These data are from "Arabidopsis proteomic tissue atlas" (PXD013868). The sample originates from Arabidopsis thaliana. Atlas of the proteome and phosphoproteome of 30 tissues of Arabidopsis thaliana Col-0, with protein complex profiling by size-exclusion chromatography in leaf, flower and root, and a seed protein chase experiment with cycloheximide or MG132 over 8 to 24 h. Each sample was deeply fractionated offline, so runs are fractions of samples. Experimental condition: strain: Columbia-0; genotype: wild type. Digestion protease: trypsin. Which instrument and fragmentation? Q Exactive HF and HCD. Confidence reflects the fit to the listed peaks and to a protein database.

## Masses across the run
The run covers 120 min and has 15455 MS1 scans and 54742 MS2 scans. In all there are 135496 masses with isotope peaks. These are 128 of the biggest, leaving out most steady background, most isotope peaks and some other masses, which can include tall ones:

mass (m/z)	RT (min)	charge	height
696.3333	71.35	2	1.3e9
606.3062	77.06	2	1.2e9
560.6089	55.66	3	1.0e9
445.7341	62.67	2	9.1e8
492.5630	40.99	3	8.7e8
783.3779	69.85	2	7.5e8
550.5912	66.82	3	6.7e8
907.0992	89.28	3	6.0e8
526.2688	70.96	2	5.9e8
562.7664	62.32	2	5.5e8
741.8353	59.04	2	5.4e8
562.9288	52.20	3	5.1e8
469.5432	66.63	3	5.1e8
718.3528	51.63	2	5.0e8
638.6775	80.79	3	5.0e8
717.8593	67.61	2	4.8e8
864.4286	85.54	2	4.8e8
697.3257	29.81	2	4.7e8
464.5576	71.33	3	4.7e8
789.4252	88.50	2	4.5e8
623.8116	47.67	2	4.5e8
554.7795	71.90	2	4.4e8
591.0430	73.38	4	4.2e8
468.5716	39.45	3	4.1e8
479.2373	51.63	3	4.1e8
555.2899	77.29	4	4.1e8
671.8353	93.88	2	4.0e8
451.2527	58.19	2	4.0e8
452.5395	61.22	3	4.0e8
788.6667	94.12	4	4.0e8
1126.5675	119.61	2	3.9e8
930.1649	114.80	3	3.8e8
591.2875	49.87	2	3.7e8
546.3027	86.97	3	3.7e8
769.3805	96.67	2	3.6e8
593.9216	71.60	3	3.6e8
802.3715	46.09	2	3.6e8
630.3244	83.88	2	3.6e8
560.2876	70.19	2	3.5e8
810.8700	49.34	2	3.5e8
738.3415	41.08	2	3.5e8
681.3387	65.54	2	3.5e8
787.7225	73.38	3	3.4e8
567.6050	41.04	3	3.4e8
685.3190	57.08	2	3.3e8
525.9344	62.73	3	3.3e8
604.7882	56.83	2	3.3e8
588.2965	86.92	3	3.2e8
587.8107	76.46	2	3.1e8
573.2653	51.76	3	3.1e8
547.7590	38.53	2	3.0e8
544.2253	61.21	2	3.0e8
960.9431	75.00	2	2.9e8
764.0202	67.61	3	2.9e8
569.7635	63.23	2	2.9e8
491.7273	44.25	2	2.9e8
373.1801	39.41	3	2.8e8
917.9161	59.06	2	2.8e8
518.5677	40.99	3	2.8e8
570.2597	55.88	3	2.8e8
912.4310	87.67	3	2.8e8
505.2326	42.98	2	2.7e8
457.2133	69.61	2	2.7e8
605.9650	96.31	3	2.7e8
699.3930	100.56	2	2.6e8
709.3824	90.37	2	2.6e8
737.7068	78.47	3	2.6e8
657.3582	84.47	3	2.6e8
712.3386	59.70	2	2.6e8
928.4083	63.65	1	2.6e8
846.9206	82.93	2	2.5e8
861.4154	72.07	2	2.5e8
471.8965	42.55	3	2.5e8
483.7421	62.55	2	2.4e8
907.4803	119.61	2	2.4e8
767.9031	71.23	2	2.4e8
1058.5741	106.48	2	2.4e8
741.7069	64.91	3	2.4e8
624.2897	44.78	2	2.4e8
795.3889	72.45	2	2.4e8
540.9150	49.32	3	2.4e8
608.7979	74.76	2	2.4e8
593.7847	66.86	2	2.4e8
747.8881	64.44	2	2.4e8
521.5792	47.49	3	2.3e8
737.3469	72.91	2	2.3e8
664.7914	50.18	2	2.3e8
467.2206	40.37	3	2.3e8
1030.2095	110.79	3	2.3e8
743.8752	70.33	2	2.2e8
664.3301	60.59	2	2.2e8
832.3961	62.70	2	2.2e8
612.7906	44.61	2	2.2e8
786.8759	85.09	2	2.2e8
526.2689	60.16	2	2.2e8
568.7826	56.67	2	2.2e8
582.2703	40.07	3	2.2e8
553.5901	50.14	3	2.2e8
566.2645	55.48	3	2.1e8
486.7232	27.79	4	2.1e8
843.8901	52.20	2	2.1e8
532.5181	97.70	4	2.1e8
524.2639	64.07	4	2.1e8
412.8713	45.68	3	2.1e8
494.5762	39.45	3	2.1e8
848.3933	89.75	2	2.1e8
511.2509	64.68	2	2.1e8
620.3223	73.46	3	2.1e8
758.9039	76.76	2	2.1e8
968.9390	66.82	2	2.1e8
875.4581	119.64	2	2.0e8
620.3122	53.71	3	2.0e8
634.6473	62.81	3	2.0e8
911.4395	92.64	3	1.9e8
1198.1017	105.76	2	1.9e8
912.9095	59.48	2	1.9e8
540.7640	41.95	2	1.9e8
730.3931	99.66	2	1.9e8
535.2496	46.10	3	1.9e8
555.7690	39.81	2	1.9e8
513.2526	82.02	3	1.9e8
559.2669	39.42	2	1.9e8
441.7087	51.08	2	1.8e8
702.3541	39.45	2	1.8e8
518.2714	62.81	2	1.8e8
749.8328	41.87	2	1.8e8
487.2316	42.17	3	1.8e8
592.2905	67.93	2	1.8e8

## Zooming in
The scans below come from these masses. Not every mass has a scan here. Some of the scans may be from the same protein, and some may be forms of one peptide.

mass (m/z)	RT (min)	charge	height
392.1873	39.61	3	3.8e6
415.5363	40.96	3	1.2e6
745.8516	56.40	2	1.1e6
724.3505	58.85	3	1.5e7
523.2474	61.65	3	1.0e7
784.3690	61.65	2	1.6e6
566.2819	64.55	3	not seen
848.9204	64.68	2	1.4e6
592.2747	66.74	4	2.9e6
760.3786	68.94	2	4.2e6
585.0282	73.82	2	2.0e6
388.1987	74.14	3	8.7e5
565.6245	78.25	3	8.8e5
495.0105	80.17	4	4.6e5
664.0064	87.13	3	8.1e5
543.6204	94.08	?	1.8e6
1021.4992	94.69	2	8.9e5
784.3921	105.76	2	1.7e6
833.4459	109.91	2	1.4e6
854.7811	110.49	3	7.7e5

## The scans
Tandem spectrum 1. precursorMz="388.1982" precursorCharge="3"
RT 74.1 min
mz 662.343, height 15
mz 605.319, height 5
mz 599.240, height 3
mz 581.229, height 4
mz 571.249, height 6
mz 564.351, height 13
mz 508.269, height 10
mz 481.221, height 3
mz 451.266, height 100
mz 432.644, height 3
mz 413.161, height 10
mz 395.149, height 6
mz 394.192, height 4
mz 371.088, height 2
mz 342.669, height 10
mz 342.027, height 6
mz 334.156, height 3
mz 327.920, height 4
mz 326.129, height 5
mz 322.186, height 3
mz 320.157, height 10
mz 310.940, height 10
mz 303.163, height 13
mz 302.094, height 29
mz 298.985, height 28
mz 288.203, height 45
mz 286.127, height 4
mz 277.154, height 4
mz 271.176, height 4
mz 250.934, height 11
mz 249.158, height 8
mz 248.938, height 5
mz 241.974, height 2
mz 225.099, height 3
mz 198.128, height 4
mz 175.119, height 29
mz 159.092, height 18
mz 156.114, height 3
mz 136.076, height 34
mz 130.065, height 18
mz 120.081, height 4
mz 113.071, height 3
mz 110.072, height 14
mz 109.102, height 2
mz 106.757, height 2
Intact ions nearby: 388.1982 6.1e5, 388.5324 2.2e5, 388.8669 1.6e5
Identified fragments: 175.119 is y1, 288.203 is y2, 451.266 is y3, 564.351 is y4, 326.129 is b3, 413.161 is b4, 599.240 is b5, 271.176 is y2-NH3, 395.149 is b4-H2O, 581.229 is b5-H2O, 571.249 is a5, 225.099 is internal HS, 249.158 is internal LY-CO, 277.154 is internal LY, 110.072 is immonium H, 136.076 is immonium Y, 159.092 is immonium W
Proposed sequence: GMHSWLYLR
Est. probability: 99%

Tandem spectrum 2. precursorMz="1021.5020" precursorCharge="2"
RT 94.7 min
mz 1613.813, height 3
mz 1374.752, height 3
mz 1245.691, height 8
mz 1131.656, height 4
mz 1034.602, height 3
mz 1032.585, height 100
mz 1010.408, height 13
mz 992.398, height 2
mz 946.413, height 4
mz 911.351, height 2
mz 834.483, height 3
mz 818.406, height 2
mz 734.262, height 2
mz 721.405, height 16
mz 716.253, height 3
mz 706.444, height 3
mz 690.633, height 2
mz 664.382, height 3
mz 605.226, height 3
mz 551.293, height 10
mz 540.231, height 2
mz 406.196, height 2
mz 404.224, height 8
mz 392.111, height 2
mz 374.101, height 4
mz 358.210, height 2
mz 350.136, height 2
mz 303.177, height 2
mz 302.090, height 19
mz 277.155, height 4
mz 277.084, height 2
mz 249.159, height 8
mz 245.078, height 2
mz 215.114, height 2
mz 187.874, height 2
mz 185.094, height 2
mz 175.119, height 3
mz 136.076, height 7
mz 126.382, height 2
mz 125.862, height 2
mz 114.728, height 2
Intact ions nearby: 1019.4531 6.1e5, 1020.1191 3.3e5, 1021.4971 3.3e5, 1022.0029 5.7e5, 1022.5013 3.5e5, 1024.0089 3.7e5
Identified fragments: 175.119 is y1, 303.177 is y2, 404.224 is y3, 551.293 is y4, 664.382 is y5, 721.405 is y6, 834.483 is y7, 1032.585 is y9, 1131.656 is y10, 1245.691 is y11, 1374.752 is y12, 277.155 is b2, 406.196 is b3, 911.351 is b7, 1010.408 is b8, 946.413 is b8-CH4SO, 992.398 is b8-H2O, 249.159 is a2, 245.078 is internal DE, 277.084 is internal EM(+15.99), 374.101 is internal EM(+15.99)D-H2O, 392.111 is internal EM(+15.99)D, 136.076 is immonium Y
Proposed sequence: LYEM(+15.99)DENVPTLGLFTQR
Est. probability: 99%

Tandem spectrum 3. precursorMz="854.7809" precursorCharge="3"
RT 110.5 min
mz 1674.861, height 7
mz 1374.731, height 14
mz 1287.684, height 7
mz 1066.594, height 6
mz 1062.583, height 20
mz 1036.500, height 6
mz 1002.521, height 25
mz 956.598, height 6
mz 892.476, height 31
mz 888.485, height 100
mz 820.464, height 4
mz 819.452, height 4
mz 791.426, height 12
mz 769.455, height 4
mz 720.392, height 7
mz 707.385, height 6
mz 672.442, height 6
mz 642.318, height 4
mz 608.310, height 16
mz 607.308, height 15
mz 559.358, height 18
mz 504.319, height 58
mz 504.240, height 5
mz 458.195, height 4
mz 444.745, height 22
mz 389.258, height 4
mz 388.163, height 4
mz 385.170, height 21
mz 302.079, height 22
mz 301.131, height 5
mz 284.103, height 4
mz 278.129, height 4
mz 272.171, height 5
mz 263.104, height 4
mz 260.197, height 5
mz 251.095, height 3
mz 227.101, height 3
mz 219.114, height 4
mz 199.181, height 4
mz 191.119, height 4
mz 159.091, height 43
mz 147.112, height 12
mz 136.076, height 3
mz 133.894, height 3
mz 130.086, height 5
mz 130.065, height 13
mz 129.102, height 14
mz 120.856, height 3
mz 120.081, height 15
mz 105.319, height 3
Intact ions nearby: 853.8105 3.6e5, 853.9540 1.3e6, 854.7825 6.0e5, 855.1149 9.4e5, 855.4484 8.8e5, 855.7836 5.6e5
Identified fragments: 147.112 is y1, 260.197 is y2, 504.319 is y4, 720.392 is y6, 791.426 is y7, 888.485 is y8, 444.745 is y8++, 1002.521 is y9, 389.258 is b3, 559.358 is b5, 672.442 is b6, 956.598 is b9, 1287.684 is b12, 1374.731 is b13, 1674.861 is b15, 129.102 is y1-H2O, 130.086 is y1-NH3, 769.455 is b7-NH3, 301.131 is internal WN, 385.170 is internal PATD, 388.163 is internal SWN, 120.081 is immonium F, 159.091 is immonium W
Proposed sequence: KFIGILNGIDTDSWNPATDPFLK
Est. probability: 99%

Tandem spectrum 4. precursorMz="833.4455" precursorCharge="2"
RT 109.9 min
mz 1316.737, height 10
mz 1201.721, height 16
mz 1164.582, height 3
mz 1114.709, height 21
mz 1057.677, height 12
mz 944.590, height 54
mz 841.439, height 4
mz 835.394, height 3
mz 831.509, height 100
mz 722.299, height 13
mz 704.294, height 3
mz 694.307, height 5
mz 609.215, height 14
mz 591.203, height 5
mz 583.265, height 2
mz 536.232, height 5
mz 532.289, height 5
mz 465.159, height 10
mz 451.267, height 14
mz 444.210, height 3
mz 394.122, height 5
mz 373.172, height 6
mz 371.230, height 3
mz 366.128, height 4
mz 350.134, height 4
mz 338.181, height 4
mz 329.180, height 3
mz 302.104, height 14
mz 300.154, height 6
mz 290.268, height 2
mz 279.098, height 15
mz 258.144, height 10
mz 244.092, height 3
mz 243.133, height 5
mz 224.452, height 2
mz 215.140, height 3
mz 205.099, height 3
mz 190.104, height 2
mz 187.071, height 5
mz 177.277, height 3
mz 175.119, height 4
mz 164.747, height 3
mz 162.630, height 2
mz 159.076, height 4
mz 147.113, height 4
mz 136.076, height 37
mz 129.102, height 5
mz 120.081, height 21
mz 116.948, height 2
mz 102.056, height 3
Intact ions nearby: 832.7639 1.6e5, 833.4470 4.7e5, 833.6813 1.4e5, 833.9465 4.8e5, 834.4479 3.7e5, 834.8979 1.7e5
Identified fragments: 175.119 is y1, 338.181 is y2, 451.267 is y3, 831.509 is y7, 944.590 is y8, 1057.677 is y9, 1114.709 is y10, 1201.721 is y11, 1316.737 is y12, 187.071 is b2, 350.134 is b3, 465.159 is b4, 609.215 is b6, 722.299 is b7, 835.394 is b8, 591.203 is b6-H2O, 704.294 is b7-H2O, 159.076 is a2, 694.307 is a7, 258.144 is internal SGI, 279.098 is internal DY, 366.128 is internal YDS, 371.230 is internal SGII, 373.172 is internal DSGI, 394.122 is internal DYD, 136.076 is immonium Y
Proposed sequence: ADYDSGIIPLAVLYR
Est. probability: 99%

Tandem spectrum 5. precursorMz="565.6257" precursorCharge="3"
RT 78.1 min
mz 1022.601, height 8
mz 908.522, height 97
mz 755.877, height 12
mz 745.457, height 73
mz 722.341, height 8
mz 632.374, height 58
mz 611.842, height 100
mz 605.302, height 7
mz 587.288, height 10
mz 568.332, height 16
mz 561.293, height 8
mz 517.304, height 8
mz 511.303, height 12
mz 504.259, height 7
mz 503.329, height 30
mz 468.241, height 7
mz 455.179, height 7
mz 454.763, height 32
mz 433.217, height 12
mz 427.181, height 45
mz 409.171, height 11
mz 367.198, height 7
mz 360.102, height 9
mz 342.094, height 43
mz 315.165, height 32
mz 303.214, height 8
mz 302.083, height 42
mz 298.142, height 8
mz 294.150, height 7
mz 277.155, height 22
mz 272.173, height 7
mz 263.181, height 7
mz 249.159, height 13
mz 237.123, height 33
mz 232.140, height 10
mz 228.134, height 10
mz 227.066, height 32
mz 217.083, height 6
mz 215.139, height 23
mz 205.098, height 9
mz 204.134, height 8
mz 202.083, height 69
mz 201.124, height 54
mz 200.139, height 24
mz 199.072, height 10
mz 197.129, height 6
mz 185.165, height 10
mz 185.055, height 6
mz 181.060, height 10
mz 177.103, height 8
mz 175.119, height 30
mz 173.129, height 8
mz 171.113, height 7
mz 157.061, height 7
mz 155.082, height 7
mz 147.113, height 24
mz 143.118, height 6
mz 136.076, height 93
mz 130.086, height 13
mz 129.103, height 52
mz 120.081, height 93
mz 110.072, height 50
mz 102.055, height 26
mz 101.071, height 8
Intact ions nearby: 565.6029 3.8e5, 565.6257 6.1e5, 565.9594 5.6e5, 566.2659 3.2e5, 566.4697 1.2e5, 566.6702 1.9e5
Identified fragments: 175.119 is y1, 303.214 is y2, 503.329 is y4, 632.374 is y5, 745.457 is y6, 908.522 is y7, 454.763 is y7++, 511.303 is y8++, 568.332 is y9++, 611.842 is y10++, 360.102 is b3, 200.139 is y3-NH3++, 227.066 is b2-H2O, 342.094 is b3-H2O, 455.179 is b4-H2O, 102.055 is a1, 217.083 is a2, 173.129 is internal IS-CO, 201.124 is internal IS, 202.083 is internal SN, 228.134 is internal NI, 249.159 is internal IY-CO, 277.155 is internal IY, 315.165 is internal ISN, 136.076 is immonium Y
Proposed sequence: EDDISNIYLESLKR
Est. probability: 99%

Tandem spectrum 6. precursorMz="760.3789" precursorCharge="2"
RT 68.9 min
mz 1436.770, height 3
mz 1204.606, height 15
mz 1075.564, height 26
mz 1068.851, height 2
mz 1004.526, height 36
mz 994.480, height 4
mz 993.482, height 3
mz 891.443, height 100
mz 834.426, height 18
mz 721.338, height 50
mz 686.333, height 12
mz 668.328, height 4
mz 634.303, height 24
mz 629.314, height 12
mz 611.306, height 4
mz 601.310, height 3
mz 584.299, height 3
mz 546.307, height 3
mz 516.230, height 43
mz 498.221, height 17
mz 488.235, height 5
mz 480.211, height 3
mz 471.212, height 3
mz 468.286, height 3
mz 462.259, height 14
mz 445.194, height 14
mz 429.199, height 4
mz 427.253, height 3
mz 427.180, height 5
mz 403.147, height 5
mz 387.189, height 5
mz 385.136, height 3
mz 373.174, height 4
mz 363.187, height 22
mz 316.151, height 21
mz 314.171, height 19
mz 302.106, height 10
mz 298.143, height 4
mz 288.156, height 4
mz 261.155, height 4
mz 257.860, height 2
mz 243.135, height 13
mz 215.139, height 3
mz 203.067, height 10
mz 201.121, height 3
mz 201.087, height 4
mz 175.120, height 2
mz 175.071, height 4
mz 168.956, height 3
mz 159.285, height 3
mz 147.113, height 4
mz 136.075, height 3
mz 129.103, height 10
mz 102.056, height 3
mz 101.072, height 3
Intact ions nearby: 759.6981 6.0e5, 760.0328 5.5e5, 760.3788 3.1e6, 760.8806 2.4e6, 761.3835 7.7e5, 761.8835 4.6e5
Identified fragments: 147.113 is y1, 363.187 is y3, 462.259 is y4, 634.303 is y6, 721.338 is y7, 834.426 is y8, 891.443 is y9, 1004.526 is y10, 1075.564 is y11, 1204.606 is y12, 203.067 is b2, 316.151 is b3, 445.194 is b4, 516.230 is b5, 629.314 is b6, 686.333 is b7, 129.103 is y1-H2O, 298.143 is b3-H2O, 427.180 is b4-H2O, 498.221 is b5-H2O, 611.306 is b6-H2O, 668.328 is b7-H2O, 175.071 is a2, 288.156 is a3, 488.235 is a5, 201.087 is internal EA, 215.139 is internal IE-CO, 243.135 is internal IE, 314.171 is internal IEA, 373.174 is internal ISGD, 427.253 is internal IEAL, 429.199 is internal DIEA, 102.056 is immonium E
Proposed sequence: SDIEALGISGDVSEK
Est. probability: 99%

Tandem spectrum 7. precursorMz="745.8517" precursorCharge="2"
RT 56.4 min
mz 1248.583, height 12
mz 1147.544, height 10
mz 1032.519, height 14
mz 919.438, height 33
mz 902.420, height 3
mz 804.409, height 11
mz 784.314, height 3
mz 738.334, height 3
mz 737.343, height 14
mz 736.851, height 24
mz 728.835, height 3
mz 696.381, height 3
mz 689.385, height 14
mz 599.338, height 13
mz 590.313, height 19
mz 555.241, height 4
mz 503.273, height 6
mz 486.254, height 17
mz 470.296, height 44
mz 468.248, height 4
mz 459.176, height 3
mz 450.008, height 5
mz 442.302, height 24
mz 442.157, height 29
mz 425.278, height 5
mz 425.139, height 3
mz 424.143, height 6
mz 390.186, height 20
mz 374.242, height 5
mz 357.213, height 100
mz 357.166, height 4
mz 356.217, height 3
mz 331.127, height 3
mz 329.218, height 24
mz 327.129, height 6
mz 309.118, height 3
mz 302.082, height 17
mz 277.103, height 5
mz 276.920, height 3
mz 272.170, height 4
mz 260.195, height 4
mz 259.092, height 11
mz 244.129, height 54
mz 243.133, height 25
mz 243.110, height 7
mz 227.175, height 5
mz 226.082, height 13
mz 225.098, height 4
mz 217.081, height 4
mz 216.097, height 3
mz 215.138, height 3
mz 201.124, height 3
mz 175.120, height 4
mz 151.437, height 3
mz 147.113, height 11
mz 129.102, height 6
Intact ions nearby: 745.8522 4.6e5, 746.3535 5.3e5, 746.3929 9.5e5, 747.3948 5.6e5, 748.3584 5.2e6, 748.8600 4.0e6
Identified fragments: 147.113 is y1, 260.195 is y2, 374.242 is y3, 503.273 is y4, 590.313 is y5, 689.385 is y6, 804.409 is y7, 919.438 is y8, 1032.519 is y9, 1147.544 is y10, 1248.583 is y11, 243.110 is b2, 459.176 is b4, 129.102 is y1-H2O, 357.213 is y3-NH3, 486.254 is y4-NH3, 902.420 is y8-NH3, 225.098 is b2-H2O, 226.082 is b2-NH3, 327.129 is b3-NH3, 442.157 is b4-NH3, 555.241 is b5-NH3, 784.314 is b7-H2O, 736.851 is precursor-H2O++, 737.343 is precursor-NH3++, 216.097 is internal NT, 217.081 is internal TD, 331.127 is internal NTD
Proposed sequence: QNTDIDDVSENLK
Est. probability: 99%

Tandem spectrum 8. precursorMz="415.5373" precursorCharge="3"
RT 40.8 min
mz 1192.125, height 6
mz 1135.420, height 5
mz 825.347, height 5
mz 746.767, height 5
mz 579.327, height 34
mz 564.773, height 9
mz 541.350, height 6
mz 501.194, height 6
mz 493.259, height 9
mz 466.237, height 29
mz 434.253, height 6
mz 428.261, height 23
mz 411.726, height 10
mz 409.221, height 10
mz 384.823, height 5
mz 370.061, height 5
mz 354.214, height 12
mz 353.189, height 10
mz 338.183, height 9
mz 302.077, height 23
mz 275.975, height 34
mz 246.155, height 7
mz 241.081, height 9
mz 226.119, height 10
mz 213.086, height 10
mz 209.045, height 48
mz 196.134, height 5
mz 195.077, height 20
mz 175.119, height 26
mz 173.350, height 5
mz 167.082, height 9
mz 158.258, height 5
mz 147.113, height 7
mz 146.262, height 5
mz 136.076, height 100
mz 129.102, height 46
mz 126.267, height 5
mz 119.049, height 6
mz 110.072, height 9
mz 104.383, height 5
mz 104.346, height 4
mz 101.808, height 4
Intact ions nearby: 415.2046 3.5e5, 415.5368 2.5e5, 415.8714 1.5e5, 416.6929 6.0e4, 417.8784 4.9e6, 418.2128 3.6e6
Identified fragments: 175.119 is y1, 338.183 is y2, 466.237 is y3, 579.327 is y4, 354.214 is y5++, 411.726 is y6++, 493.259 is y7++, 241.081 is b2-H2O, 136.076 is immonium Y
Proposed sequence: EEYDKLQYR with an M+1 precursor
Est. probability: 99%

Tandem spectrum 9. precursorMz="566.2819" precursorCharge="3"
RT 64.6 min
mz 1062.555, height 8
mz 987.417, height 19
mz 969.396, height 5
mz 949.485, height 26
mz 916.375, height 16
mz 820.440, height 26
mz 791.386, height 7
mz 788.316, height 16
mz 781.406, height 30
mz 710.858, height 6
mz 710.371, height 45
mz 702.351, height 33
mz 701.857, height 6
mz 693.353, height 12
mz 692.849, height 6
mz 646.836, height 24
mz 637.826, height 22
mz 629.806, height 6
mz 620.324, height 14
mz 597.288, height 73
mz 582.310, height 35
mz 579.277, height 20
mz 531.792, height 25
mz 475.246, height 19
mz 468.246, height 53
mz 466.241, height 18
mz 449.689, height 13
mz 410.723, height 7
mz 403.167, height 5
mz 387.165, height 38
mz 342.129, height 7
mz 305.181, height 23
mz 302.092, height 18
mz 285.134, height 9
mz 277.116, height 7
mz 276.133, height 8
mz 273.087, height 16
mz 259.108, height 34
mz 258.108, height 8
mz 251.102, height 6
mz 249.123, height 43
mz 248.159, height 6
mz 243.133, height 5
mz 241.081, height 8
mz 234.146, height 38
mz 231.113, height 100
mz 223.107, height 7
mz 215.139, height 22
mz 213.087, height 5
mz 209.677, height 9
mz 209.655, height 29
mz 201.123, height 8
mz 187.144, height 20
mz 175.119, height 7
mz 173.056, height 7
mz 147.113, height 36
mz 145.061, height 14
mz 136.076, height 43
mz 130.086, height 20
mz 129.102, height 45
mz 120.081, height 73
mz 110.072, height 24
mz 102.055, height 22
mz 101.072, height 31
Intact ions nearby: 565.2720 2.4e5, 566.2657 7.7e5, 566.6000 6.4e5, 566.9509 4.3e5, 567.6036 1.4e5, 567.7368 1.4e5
Identified fragments: 147.113 is y1, 234.146 is y2, 620.324 is y5, 820.440 is y7, 410.723 is y7++, 949.485 is y8, 475.246 is y8++, 1062.555 is y9, 531.792 is y9++, 582.310 is y10++, 646.836 is y11++, 710.858 is y12++, 277.116 is b2, 129.102 is y1-H2O, 130.086 is y1-NH3, 466.241 is y8-H2O++, 637.826 is y11-H2O++, 701.857 is y12-H2O++, 702.351 is y12-NH3++, 259.108 is b2-H2O, 387.165 is b3-H2O, 102.055 is a1, 249.123 is a2, 187.144 is internal TL-CO, 201.123 is internal SL, 215.139 is internal TL, 243.133 is internal LE, 258.108 is internal QE, 276.133 is internal FQ, 101.072 is immonium Q, 120.081 is immonium F
Proposed sequence: EFQETLESLKEESK
Est. probability: 99%

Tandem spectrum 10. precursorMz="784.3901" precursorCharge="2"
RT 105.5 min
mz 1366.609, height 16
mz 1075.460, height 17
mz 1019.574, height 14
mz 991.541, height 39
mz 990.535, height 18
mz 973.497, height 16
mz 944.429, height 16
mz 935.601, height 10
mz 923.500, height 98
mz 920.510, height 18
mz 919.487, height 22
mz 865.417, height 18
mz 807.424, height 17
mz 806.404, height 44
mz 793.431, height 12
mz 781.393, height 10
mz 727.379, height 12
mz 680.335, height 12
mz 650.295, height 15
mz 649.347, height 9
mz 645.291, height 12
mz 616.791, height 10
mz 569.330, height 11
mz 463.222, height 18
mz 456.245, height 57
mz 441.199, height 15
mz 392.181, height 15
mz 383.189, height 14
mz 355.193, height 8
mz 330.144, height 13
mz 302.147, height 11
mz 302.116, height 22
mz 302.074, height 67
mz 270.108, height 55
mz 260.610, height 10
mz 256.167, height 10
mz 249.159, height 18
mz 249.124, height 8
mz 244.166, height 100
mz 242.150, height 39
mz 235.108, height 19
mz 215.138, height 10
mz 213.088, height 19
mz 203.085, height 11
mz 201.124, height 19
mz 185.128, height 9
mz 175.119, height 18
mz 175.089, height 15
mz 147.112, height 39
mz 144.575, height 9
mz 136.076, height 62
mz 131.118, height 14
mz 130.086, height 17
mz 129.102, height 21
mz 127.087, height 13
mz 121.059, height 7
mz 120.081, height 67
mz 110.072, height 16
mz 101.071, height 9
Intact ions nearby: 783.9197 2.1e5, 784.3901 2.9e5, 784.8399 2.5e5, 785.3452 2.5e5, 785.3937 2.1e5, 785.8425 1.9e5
Identified fragments: 147.112 is y1, 244.166 is y2, 456.245 is y4, 569.330 is y5, 923.500 is y8, 645.291 is b6, 129.102 is y1-H2O, 130.086 is y1-NH3, 302.116 is b3-H2O, 235.108 is a2, 270.108 is internal GPD, 302.147 is internal FGP, 120.081 is immonium F
Proposed sequence: DFGPDLPAWIPDPK
Est. probability: 70%

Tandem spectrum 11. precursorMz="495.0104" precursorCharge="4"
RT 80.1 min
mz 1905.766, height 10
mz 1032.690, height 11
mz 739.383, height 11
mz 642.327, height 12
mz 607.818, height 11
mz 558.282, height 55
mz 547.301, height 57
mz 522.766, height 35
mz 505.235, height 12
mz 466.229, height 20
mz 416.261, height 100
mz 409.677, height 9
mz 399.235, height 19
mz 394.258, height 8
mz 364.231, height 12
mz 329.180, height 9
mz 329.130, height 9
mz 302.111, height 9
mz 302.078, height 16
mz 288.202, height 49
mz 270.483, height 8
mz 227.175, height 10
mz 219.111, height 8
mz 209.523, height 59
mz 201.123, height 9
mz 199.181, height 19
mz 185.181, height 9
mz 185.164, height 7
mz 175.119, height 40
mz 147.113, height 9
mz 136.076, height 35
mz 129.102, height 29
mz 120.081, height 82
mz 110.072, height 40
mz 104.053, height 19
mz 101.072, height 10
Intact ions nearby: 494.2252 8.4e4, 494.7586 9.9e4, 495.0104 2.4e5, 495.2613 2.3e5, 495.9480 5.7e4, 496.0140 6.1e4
Identified fragments: 175.119 is y1, 288.202 is y2, 416.261 is y3, 547.301 is y4, 227.175 is b2, 364.231 is b3, 466.229 is b7++, 522.766 is b8++, 558.282 is b9++, 607.818 is b10++, 399.235 is y3-NH3, 642.327 is b11-H2O++, 199.181 is a2, 302.111 is internal WD, 101.072 is immonium Q, 104.053 is immonium M, 110.072 is immonium H
Proposed sequence: LIHWDEHLAVSQMQLR with an M+1 precursor
Est. probability: 99%

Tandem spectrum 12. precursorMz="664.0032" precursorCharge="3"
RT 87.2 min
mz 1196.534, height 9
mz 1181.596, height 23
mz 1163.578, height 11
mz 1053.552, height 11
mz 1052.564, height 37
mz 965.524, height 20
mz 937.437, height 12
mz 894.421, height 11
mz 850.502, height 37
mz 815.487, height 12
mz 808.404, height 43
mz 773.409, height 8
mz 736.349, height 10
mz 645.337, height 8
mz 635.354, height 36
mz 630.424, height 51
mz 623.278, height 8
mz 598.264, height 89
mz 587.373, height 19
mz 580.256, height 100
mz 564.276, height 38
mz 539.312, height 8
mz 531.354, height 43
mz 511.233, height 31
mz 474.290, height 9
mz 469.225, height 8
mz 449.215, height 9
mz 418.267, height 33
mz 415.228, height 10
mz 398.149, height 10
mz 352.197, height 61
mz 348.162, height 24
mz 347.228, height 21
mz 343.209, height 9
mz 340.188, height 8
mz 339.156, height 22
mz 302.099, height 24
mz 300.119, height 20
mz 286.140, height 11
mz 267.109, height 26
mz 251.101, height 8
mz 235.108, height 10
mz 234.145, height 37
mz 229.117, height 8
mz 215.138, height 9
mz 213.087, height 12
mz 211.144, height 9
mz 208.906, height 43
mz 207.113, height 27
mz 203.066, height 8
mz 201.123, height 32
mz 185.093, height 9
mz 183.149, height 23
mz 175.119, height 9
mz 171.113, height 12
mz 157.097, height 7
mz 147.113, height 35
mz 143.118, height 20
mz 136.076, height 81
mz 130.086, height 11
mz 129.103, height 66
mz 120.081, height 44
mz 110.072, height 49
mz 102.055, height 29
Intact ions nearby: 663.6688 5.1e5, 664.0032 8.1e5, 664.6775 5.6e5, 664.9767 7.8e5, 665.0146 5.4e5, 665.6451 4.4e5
Identified fragments: 147.113 is y1, 234.145 is y2, 347.228 is y3, 418.267 is y4, 531.354 is y5, 630.424 is y6, 850.502 is y8, 965.524 is y9, 1052.564 is y10, 1181.596 is y11, 267.109 is b2, 398.149 is b3, 511.233 is b4, 598.264 is b5, 348.162 is b6++, 808.404 is b7, 937.437 is b8, 469.225 is b8++, 1196.534 is b11, 129.103 is y1-H2O, 130.086 is y1-NH3, 201.123 is y4-NH3++, 580.256 is b5-H2O, 339.156 is b6-H2O++, 157.097 is internal SP-CO, 183.149 is internal PI-CO, 185.093 is internal SP, 203.066 is internal SD, 211.144 is internal PI, 340.188 is internal PIE, 102.055 is immonium E, 110.072 is immonium H, 136.076 is immonium Y
Proposed sequence: HEMISPIESDGYVLALSK with an M+1 precursor
Est. probability: 99%

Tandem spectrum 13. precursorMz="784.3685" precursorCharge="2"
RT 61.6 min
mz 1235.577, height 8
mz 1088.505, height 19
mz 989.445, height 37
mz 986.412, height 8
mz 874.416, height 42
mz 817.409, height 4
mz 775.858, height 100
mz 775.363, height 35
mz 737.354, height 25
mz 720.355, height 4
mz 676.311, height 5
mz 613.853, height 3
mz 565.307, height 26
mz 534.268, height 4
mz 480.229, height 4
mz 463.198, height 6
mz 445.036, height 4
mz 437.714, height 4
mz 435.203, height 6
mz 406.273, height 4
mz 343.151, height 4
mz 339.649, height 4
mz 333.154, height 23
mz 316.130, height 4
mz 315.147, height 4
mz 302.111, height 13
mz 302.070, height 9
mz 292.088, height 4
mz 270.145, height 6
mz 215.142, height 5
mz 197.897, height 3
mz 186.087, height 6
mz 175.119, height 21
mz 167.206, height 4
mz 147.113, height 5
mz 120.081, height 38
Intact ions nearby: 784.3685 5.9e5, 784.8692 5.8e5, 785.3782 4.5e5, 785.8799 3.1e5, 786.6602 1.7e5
Identified fragments: 175.119 is y1, 565.307 is y4, 737.354 is y6, 874.416 is y7, 437.714 is y7++, 989.445 is y8, 1088.505 is y9, 1235.577 is y10, 186.087 is b2, 333.154 is b3, 480.229 is b4, 315.147 is b3-H2O, 316.130 is b3-NH3, 463.198 is b4-NH3, 676.311 is b6-H2O, 986.412 is b9-NH3, 775.363 is precursor-H2O++, 775.858 is precursor-NH3++, 120.081 is immonium F
Proposed sequence: QGFFVDHGDQYVR
Est. probability: 99%

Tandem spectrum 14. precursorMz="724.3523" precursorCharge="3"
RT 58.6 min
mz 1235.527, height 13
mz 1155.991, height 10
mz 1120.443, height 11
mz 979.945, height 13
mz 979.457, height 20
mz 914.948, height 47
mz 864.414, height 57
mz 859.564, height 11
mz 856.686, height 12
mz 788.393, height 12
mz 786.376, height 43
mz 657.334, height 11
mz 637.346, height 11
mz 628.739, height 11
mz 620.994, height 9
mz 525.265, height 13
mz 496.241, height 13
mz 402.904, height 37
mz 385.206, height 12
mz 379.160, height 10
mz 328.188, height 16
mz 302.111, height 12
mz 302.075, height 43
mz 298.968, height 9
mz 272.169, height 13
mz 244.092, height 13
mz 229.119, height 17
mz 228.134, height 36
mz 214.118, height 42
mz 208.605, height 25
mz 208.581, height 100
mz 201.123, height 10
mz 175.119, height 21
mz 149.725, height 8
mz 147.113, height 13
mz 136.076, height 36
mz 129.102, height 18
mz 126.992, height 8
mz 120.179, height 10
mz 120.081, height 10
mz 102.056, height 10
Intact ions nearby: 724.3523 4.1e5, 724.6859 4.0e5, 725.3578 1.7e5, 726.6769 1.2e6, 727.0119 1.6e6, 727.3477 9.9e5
Identified fragments: 175.119 is y1, 657.334 is y11++, 786.376 is y13++, 864.414 is y15++, 914.948 is y16++, 979.457 is y17++, 214.118 is b2, 102.056 is immonium E, 136.076 is immonium Y
Proposed sequence: VNETGVEELNPYPDRPGER
Est. probability: 90%

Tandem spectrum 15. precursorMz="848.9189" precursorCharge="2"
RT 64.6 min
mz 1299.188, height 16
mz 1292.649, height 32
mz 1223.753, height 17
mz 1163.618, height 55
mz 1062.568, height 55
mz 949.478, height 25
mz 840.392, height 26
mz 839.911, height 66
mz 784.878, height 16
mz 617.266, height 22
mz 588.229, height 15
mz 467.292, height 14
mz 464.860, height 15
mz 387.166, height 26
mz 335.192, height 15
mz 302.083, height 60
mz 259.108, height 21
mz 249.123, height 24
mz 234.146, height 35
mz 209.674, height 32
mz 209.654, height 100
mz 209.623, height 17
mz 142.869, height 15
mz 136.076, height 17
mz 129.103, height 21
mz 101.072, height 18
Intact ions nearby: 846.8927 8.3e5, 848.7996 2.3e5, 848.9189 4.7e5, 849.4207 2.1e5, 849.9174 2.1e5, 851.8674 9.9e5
Same neutral mass as scan 9, in a different charge state and at about the same time. Recurring here: that scan's y2, y8 and y9.
Identified fragments: 234.146 is y2, 949.478 is y8, 1062.568 is y9, 1163.618 is y10, 1292.649 is y11, 129.103 is y1-H2O, 259.108 is b2-H2O, 387.166 is b3-H2O, 617.266 is b5-H2O, 249.123 is a2, 839.911 is precursor-H2O++, 840.392 is precursor-NH3++, 101.072 is immonium Q
Proposed sequence: EFQETLESLKEESK
Est. probability: 90%

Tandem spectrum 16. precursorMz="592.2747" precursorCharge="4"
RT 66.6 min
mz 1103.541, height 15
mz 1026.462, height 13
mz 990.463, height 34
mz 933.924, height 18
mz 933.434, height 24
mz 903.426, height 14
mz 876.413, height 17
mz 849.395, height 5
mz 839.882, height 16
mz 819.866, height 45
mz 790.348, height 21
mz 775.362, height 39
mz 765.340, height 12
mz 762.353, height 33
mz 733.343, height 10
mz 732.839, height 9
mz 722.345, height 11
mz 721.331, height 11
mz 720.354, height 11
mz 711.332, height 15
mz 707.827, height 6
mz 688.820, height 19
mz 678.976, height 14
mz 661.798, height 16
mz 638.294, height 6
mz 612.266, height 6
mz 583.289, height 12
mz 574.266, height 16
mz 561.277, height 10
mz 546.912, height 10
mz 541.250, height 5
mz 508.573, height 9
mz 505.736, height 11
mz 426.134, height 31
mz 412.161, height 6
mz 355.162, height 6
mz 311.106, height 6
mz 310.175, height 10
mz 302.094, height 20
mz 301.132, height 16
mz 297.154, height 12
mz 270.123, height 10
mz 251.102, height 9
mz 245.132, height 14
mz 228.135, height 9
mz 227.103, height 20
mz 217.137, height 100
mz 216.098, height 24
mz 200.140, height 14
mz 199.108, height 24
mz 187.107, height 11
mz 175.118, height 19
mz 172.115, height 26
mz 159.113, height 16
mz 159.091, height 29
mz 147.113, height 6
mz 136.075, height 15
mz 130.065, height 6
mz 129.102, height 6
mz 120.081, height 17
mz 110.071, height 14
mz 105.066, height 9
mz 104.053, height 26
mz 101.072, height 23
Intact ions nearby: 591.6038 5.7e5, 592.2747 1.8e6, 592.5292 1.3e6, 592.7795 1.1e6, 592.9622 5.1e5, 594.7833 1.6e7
Identified fragments: 175.118 is y1, 505.736 is y8++, 574.266 is y9++, 638.294 is y10++, 688.820 is y11++, 762.353 is y12++, 508.573 is y12+++, 819.866 is y13++, 546.912 is y13+++, 876.413 is y14++, 933.434 is y15++, 1026.462 is y16++, 187.107 is b2, 990.463 is b8, 722.345 is b12++, 297.154 is b3-H2O, 159.113 is a2, 101.072 is immonium Q, 110.071 is immonium H, 120.081 is immonium F, 136.075 is immonium Y, 159.091 is immonium W
Proposed sequence: VSQWNLDFTQHSEQGDRYR
Est. probability: 90%
Further peaks fit a co-eluting peptide: MIDYM(+15.99)ISINDNHYK/3 at m/z 591.60, with 147.113 is y1, 245.132 is b2, 310.175 is y2, 561.277 is y4, 790.348 is y6, 903.426 is y7, 1103.541 is y9

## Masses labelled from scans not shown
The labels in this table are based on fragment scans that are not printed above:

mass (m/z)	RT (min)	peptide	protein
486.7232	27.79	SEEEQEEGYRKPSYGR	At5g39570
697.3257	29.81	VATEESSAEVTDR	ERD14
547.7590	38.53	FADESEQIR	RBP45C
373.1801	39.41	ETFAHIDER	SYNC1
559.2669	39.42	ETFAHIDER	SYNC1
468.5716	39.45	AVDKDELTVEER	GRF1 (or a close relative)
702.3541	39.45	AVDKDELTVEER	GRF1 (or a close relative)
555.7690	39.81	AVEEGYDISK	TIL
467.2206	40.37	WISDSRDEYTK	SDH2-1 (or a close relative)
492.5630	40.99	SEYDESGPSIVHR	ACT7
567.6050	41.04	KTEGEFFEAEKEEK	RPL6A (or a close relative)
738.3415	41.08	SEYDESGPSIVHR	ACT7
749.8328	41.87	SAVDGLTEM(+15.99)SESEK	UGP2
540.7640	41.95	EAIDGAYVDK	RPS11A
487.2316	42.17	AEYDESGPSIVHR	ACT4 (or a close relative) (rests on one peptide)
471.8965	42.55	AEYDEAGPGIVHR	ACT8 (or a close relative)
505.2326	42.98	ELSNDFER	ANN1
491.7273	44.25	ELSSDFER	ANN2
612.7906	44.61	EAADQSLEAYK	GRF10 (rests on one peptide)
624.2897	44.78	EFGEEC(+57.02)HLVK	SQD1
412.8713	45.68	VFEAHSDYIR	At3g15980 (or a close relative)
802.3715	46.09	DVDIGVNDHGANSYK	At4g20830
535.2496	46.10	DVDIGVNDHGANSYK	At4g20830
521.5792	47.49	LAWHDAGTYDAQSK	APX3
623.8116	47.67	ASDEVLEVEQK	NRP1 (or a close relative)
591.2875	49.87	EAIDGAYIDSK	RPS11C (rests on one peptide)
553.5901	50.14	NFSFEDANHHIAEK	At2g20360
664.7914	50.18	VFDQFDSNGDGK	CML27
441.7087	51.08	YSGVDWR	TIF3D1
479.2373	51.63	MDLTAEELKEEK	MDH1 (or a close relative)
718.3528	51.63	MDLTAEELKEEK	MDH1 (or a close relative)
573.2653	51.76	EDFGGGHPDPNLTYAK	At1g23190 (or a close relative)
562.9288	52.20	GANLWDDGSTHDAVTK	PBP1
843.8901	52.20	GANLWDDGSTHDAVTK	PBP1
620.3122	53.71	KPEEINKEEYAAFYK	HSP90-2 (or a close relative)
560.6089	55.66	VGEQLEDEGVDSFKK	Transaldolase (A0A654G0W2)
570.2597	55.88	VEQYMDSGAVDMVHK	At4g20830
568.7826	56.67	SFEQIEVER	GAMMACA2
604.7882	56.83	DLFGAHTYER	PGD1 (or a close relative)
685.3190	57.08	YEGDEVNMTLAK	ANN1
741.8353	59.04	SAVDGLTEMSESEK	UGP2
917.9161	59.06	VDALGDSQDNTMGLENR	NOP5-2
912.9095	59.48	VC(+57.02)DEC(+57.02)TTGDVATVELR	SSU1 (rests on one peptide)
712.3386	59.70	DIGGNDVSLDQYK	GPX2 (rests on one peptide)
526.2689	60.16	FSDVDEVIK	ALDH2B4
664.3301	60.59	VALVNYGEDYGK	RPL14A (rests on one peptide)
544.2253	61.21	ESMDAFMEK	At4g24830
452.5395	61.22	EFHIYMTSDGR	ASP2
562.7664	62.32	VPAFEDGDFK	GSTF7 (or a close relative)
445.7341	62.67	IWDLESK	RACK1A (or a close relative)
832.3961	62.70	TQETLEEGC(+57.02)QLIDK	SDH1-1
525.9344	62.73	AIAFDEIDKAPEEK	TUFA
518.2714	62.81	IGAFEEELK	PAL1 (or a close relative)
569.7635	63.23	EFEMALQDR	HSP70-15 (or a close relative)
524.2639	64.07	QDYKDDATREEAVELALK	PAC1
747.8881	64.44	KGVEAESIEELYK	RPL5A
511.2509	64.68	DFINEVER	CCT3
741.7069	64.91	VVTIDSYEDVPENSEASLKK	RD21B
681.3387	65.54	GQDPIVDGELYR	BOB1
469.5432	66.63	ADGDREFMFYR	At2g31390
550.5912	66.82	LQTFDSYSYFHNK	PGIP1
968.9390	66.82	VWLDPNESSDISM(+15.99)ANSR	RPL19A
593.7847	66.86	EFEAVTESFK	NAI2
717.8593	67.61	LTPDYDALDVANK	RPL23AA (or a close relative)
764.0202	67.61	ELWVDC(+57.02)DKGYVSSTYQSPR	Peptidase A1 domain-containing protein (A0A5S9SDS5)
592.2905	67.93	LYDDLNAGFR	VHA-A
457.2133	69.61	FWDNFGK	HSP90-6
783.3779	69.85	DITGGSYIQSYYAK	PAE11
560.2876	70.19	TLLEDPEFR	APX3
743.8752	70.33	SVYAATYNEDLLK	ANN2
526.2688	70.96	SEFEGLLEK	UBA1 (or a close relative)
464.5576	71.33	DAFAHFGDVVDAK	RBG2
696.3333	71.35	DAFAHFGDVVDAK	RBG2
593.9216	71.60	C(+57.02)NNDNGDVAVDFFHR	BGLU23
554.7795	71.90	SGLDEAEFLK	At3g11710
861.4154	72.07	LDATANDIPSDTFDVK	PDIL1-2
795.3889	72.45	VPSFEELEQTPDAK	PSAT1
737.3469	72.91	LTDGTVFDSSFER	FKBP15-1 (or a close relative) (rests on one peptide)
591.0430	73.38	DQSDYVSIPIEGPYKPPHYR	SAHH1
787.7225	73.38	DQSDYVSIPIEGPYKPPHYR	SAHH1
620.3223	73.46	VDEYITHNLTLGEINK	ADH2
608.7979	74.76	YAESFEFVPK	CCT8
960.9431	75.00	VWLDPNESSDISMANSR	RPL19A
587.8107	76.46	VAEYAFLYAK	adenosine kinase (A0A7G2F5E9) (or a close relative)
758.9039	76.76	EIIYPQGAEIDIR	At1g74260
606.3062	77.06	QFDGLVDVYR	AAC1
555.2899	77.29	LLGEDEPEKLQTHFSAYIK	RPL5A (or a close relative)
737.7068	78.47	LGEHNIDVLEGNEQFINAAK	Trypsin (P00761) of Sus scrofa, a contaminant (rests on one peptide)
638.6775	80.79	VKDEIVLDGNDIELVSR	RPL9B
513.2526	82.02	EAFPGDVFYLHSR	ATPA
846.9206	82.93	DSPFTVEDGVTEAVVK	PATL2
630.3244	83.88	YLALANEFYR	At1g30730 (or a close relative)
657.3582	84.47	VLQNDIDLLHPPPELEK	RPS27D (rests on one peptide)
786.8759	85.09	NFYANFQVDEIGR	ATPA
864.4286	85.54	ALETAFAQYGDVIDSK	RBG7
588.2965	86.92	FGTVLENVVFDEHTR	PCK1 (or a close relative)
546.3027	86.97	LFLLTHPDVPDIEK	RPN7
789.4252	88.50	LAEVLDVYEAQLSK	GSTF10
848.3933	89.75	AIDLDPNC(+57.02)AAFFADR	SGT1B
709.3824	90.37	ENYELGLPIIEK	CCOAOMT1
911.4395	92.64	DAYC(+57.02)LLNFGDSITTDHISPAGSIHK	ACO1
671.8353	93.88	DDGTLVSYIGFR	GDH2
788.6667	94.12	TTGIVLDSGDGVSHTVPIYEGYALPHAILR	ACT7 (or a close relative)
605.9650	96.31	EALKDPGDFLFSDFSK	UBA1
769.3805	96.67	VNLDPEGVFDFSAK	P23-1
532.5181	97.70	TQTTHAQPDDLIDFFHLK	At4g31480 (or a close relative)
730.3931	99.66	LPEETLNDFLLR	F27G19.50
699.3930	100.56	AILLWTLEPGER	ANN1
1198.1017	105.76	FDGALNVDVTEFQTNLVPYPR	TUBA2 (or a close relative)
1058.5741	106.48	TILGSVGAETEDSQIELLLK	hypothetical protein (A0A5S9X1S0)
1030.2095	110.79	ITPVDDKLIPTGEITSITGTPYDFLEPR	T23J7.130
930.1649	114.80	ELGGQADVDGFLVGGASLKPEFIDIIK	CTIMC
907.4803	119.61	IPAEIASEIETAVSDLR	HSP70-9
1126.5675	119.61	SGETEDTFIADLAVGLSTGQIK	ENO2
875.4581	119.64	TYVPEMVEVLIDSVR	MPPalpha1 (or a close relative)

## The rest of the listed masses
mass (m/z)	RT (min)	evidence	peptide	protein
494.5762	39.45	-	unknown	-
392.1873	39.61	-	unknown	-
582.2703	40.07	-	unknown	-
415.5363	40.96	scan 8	EEYDKLQYR with an M+1 precursor	ATJ1
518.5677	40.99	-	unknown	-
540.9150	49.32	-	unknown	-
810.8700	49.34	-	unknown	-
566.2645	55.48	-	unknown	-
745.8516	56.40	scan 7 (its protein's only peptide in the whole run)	QNTDIDDVSENLK	F1L3.1 (Q9LNS2) (rests on one peptide)
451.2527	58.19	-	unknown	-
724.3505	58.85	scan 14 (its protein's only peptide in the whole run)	VNETGVEELNPYPDRPGER	At1g04990 (rests on one peptide)
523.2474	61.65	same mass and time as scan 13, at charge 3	QGFFVDHGDQYVR	ATJ1
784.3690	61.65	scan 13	QGFFVDHGDQYVR	ATJ1
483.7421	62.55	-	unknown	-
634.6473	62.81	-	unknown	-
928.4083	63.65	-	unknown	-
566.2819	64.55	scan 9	EFQETLESLKEESK	SS4
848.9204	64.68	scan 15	EFQETLESLKEESK	SS4
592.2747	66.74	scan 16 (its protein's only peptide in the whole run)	VSQWNLDFTQHSEQGDRYR	DHS2 (rests on one peptide)
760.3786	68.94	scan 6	SDIEALGISGDVSEK	AAE17
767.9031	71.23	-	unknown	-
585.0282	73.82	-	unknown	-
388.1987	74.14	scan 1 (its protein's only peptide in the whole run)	GMHSWLYLR	MPPalpha2 (rests on one peptide)
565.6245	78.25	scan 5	EDDISNIYLESLKR	SCC3
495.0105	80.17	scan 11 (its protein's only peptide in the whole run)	LIHWDEHLAVSQMQLR with an M+1 precursor	hypothetical protein (A0A178ULG7) (rests on one peptide)
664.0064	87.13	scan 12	HEMISPIESDGYVLALSK with an M+1 precursor	SS4
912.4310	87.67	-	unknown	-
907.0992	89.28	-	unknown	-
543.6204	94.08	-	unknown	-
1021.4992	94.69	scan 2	LYEM(+15.99)DENVPTLGLFTQR	SCC3
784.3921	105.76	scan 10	DFGPDLPAWIPDPK (uncertain)	AAE17, if the peptide is right
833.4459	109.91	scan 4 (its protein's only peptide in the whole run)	ADYDSGIIPLAVLYR	NUP160 (rests on one peptide)
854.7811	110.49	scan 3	KFIGILNGIDTDSWNPATDPFLK	SS4

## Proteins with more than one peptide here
- Scans 2 and 5: 2 peptides of Sister-chromatid cohesion protein 3 (SCC3, O82265). These scans cover residues 336-352 and 880-893 of its 1098 residues.
- Scans 3, 9, 12 and 15: 3 peptides of Probable starch synthase 4, chloroplastic/amyloplastic (SS4, Q0WVX5). These scans cover residues 263-280, 447-460 and 788-810 of its 1040 residues.
- Scans 8 and 13: 2 peptides of Chaperone protein dnaJ 1, mitochondrial (ATJ1, Q38813). These scans cover residues 107-115 and 351-363 of its 408 residues.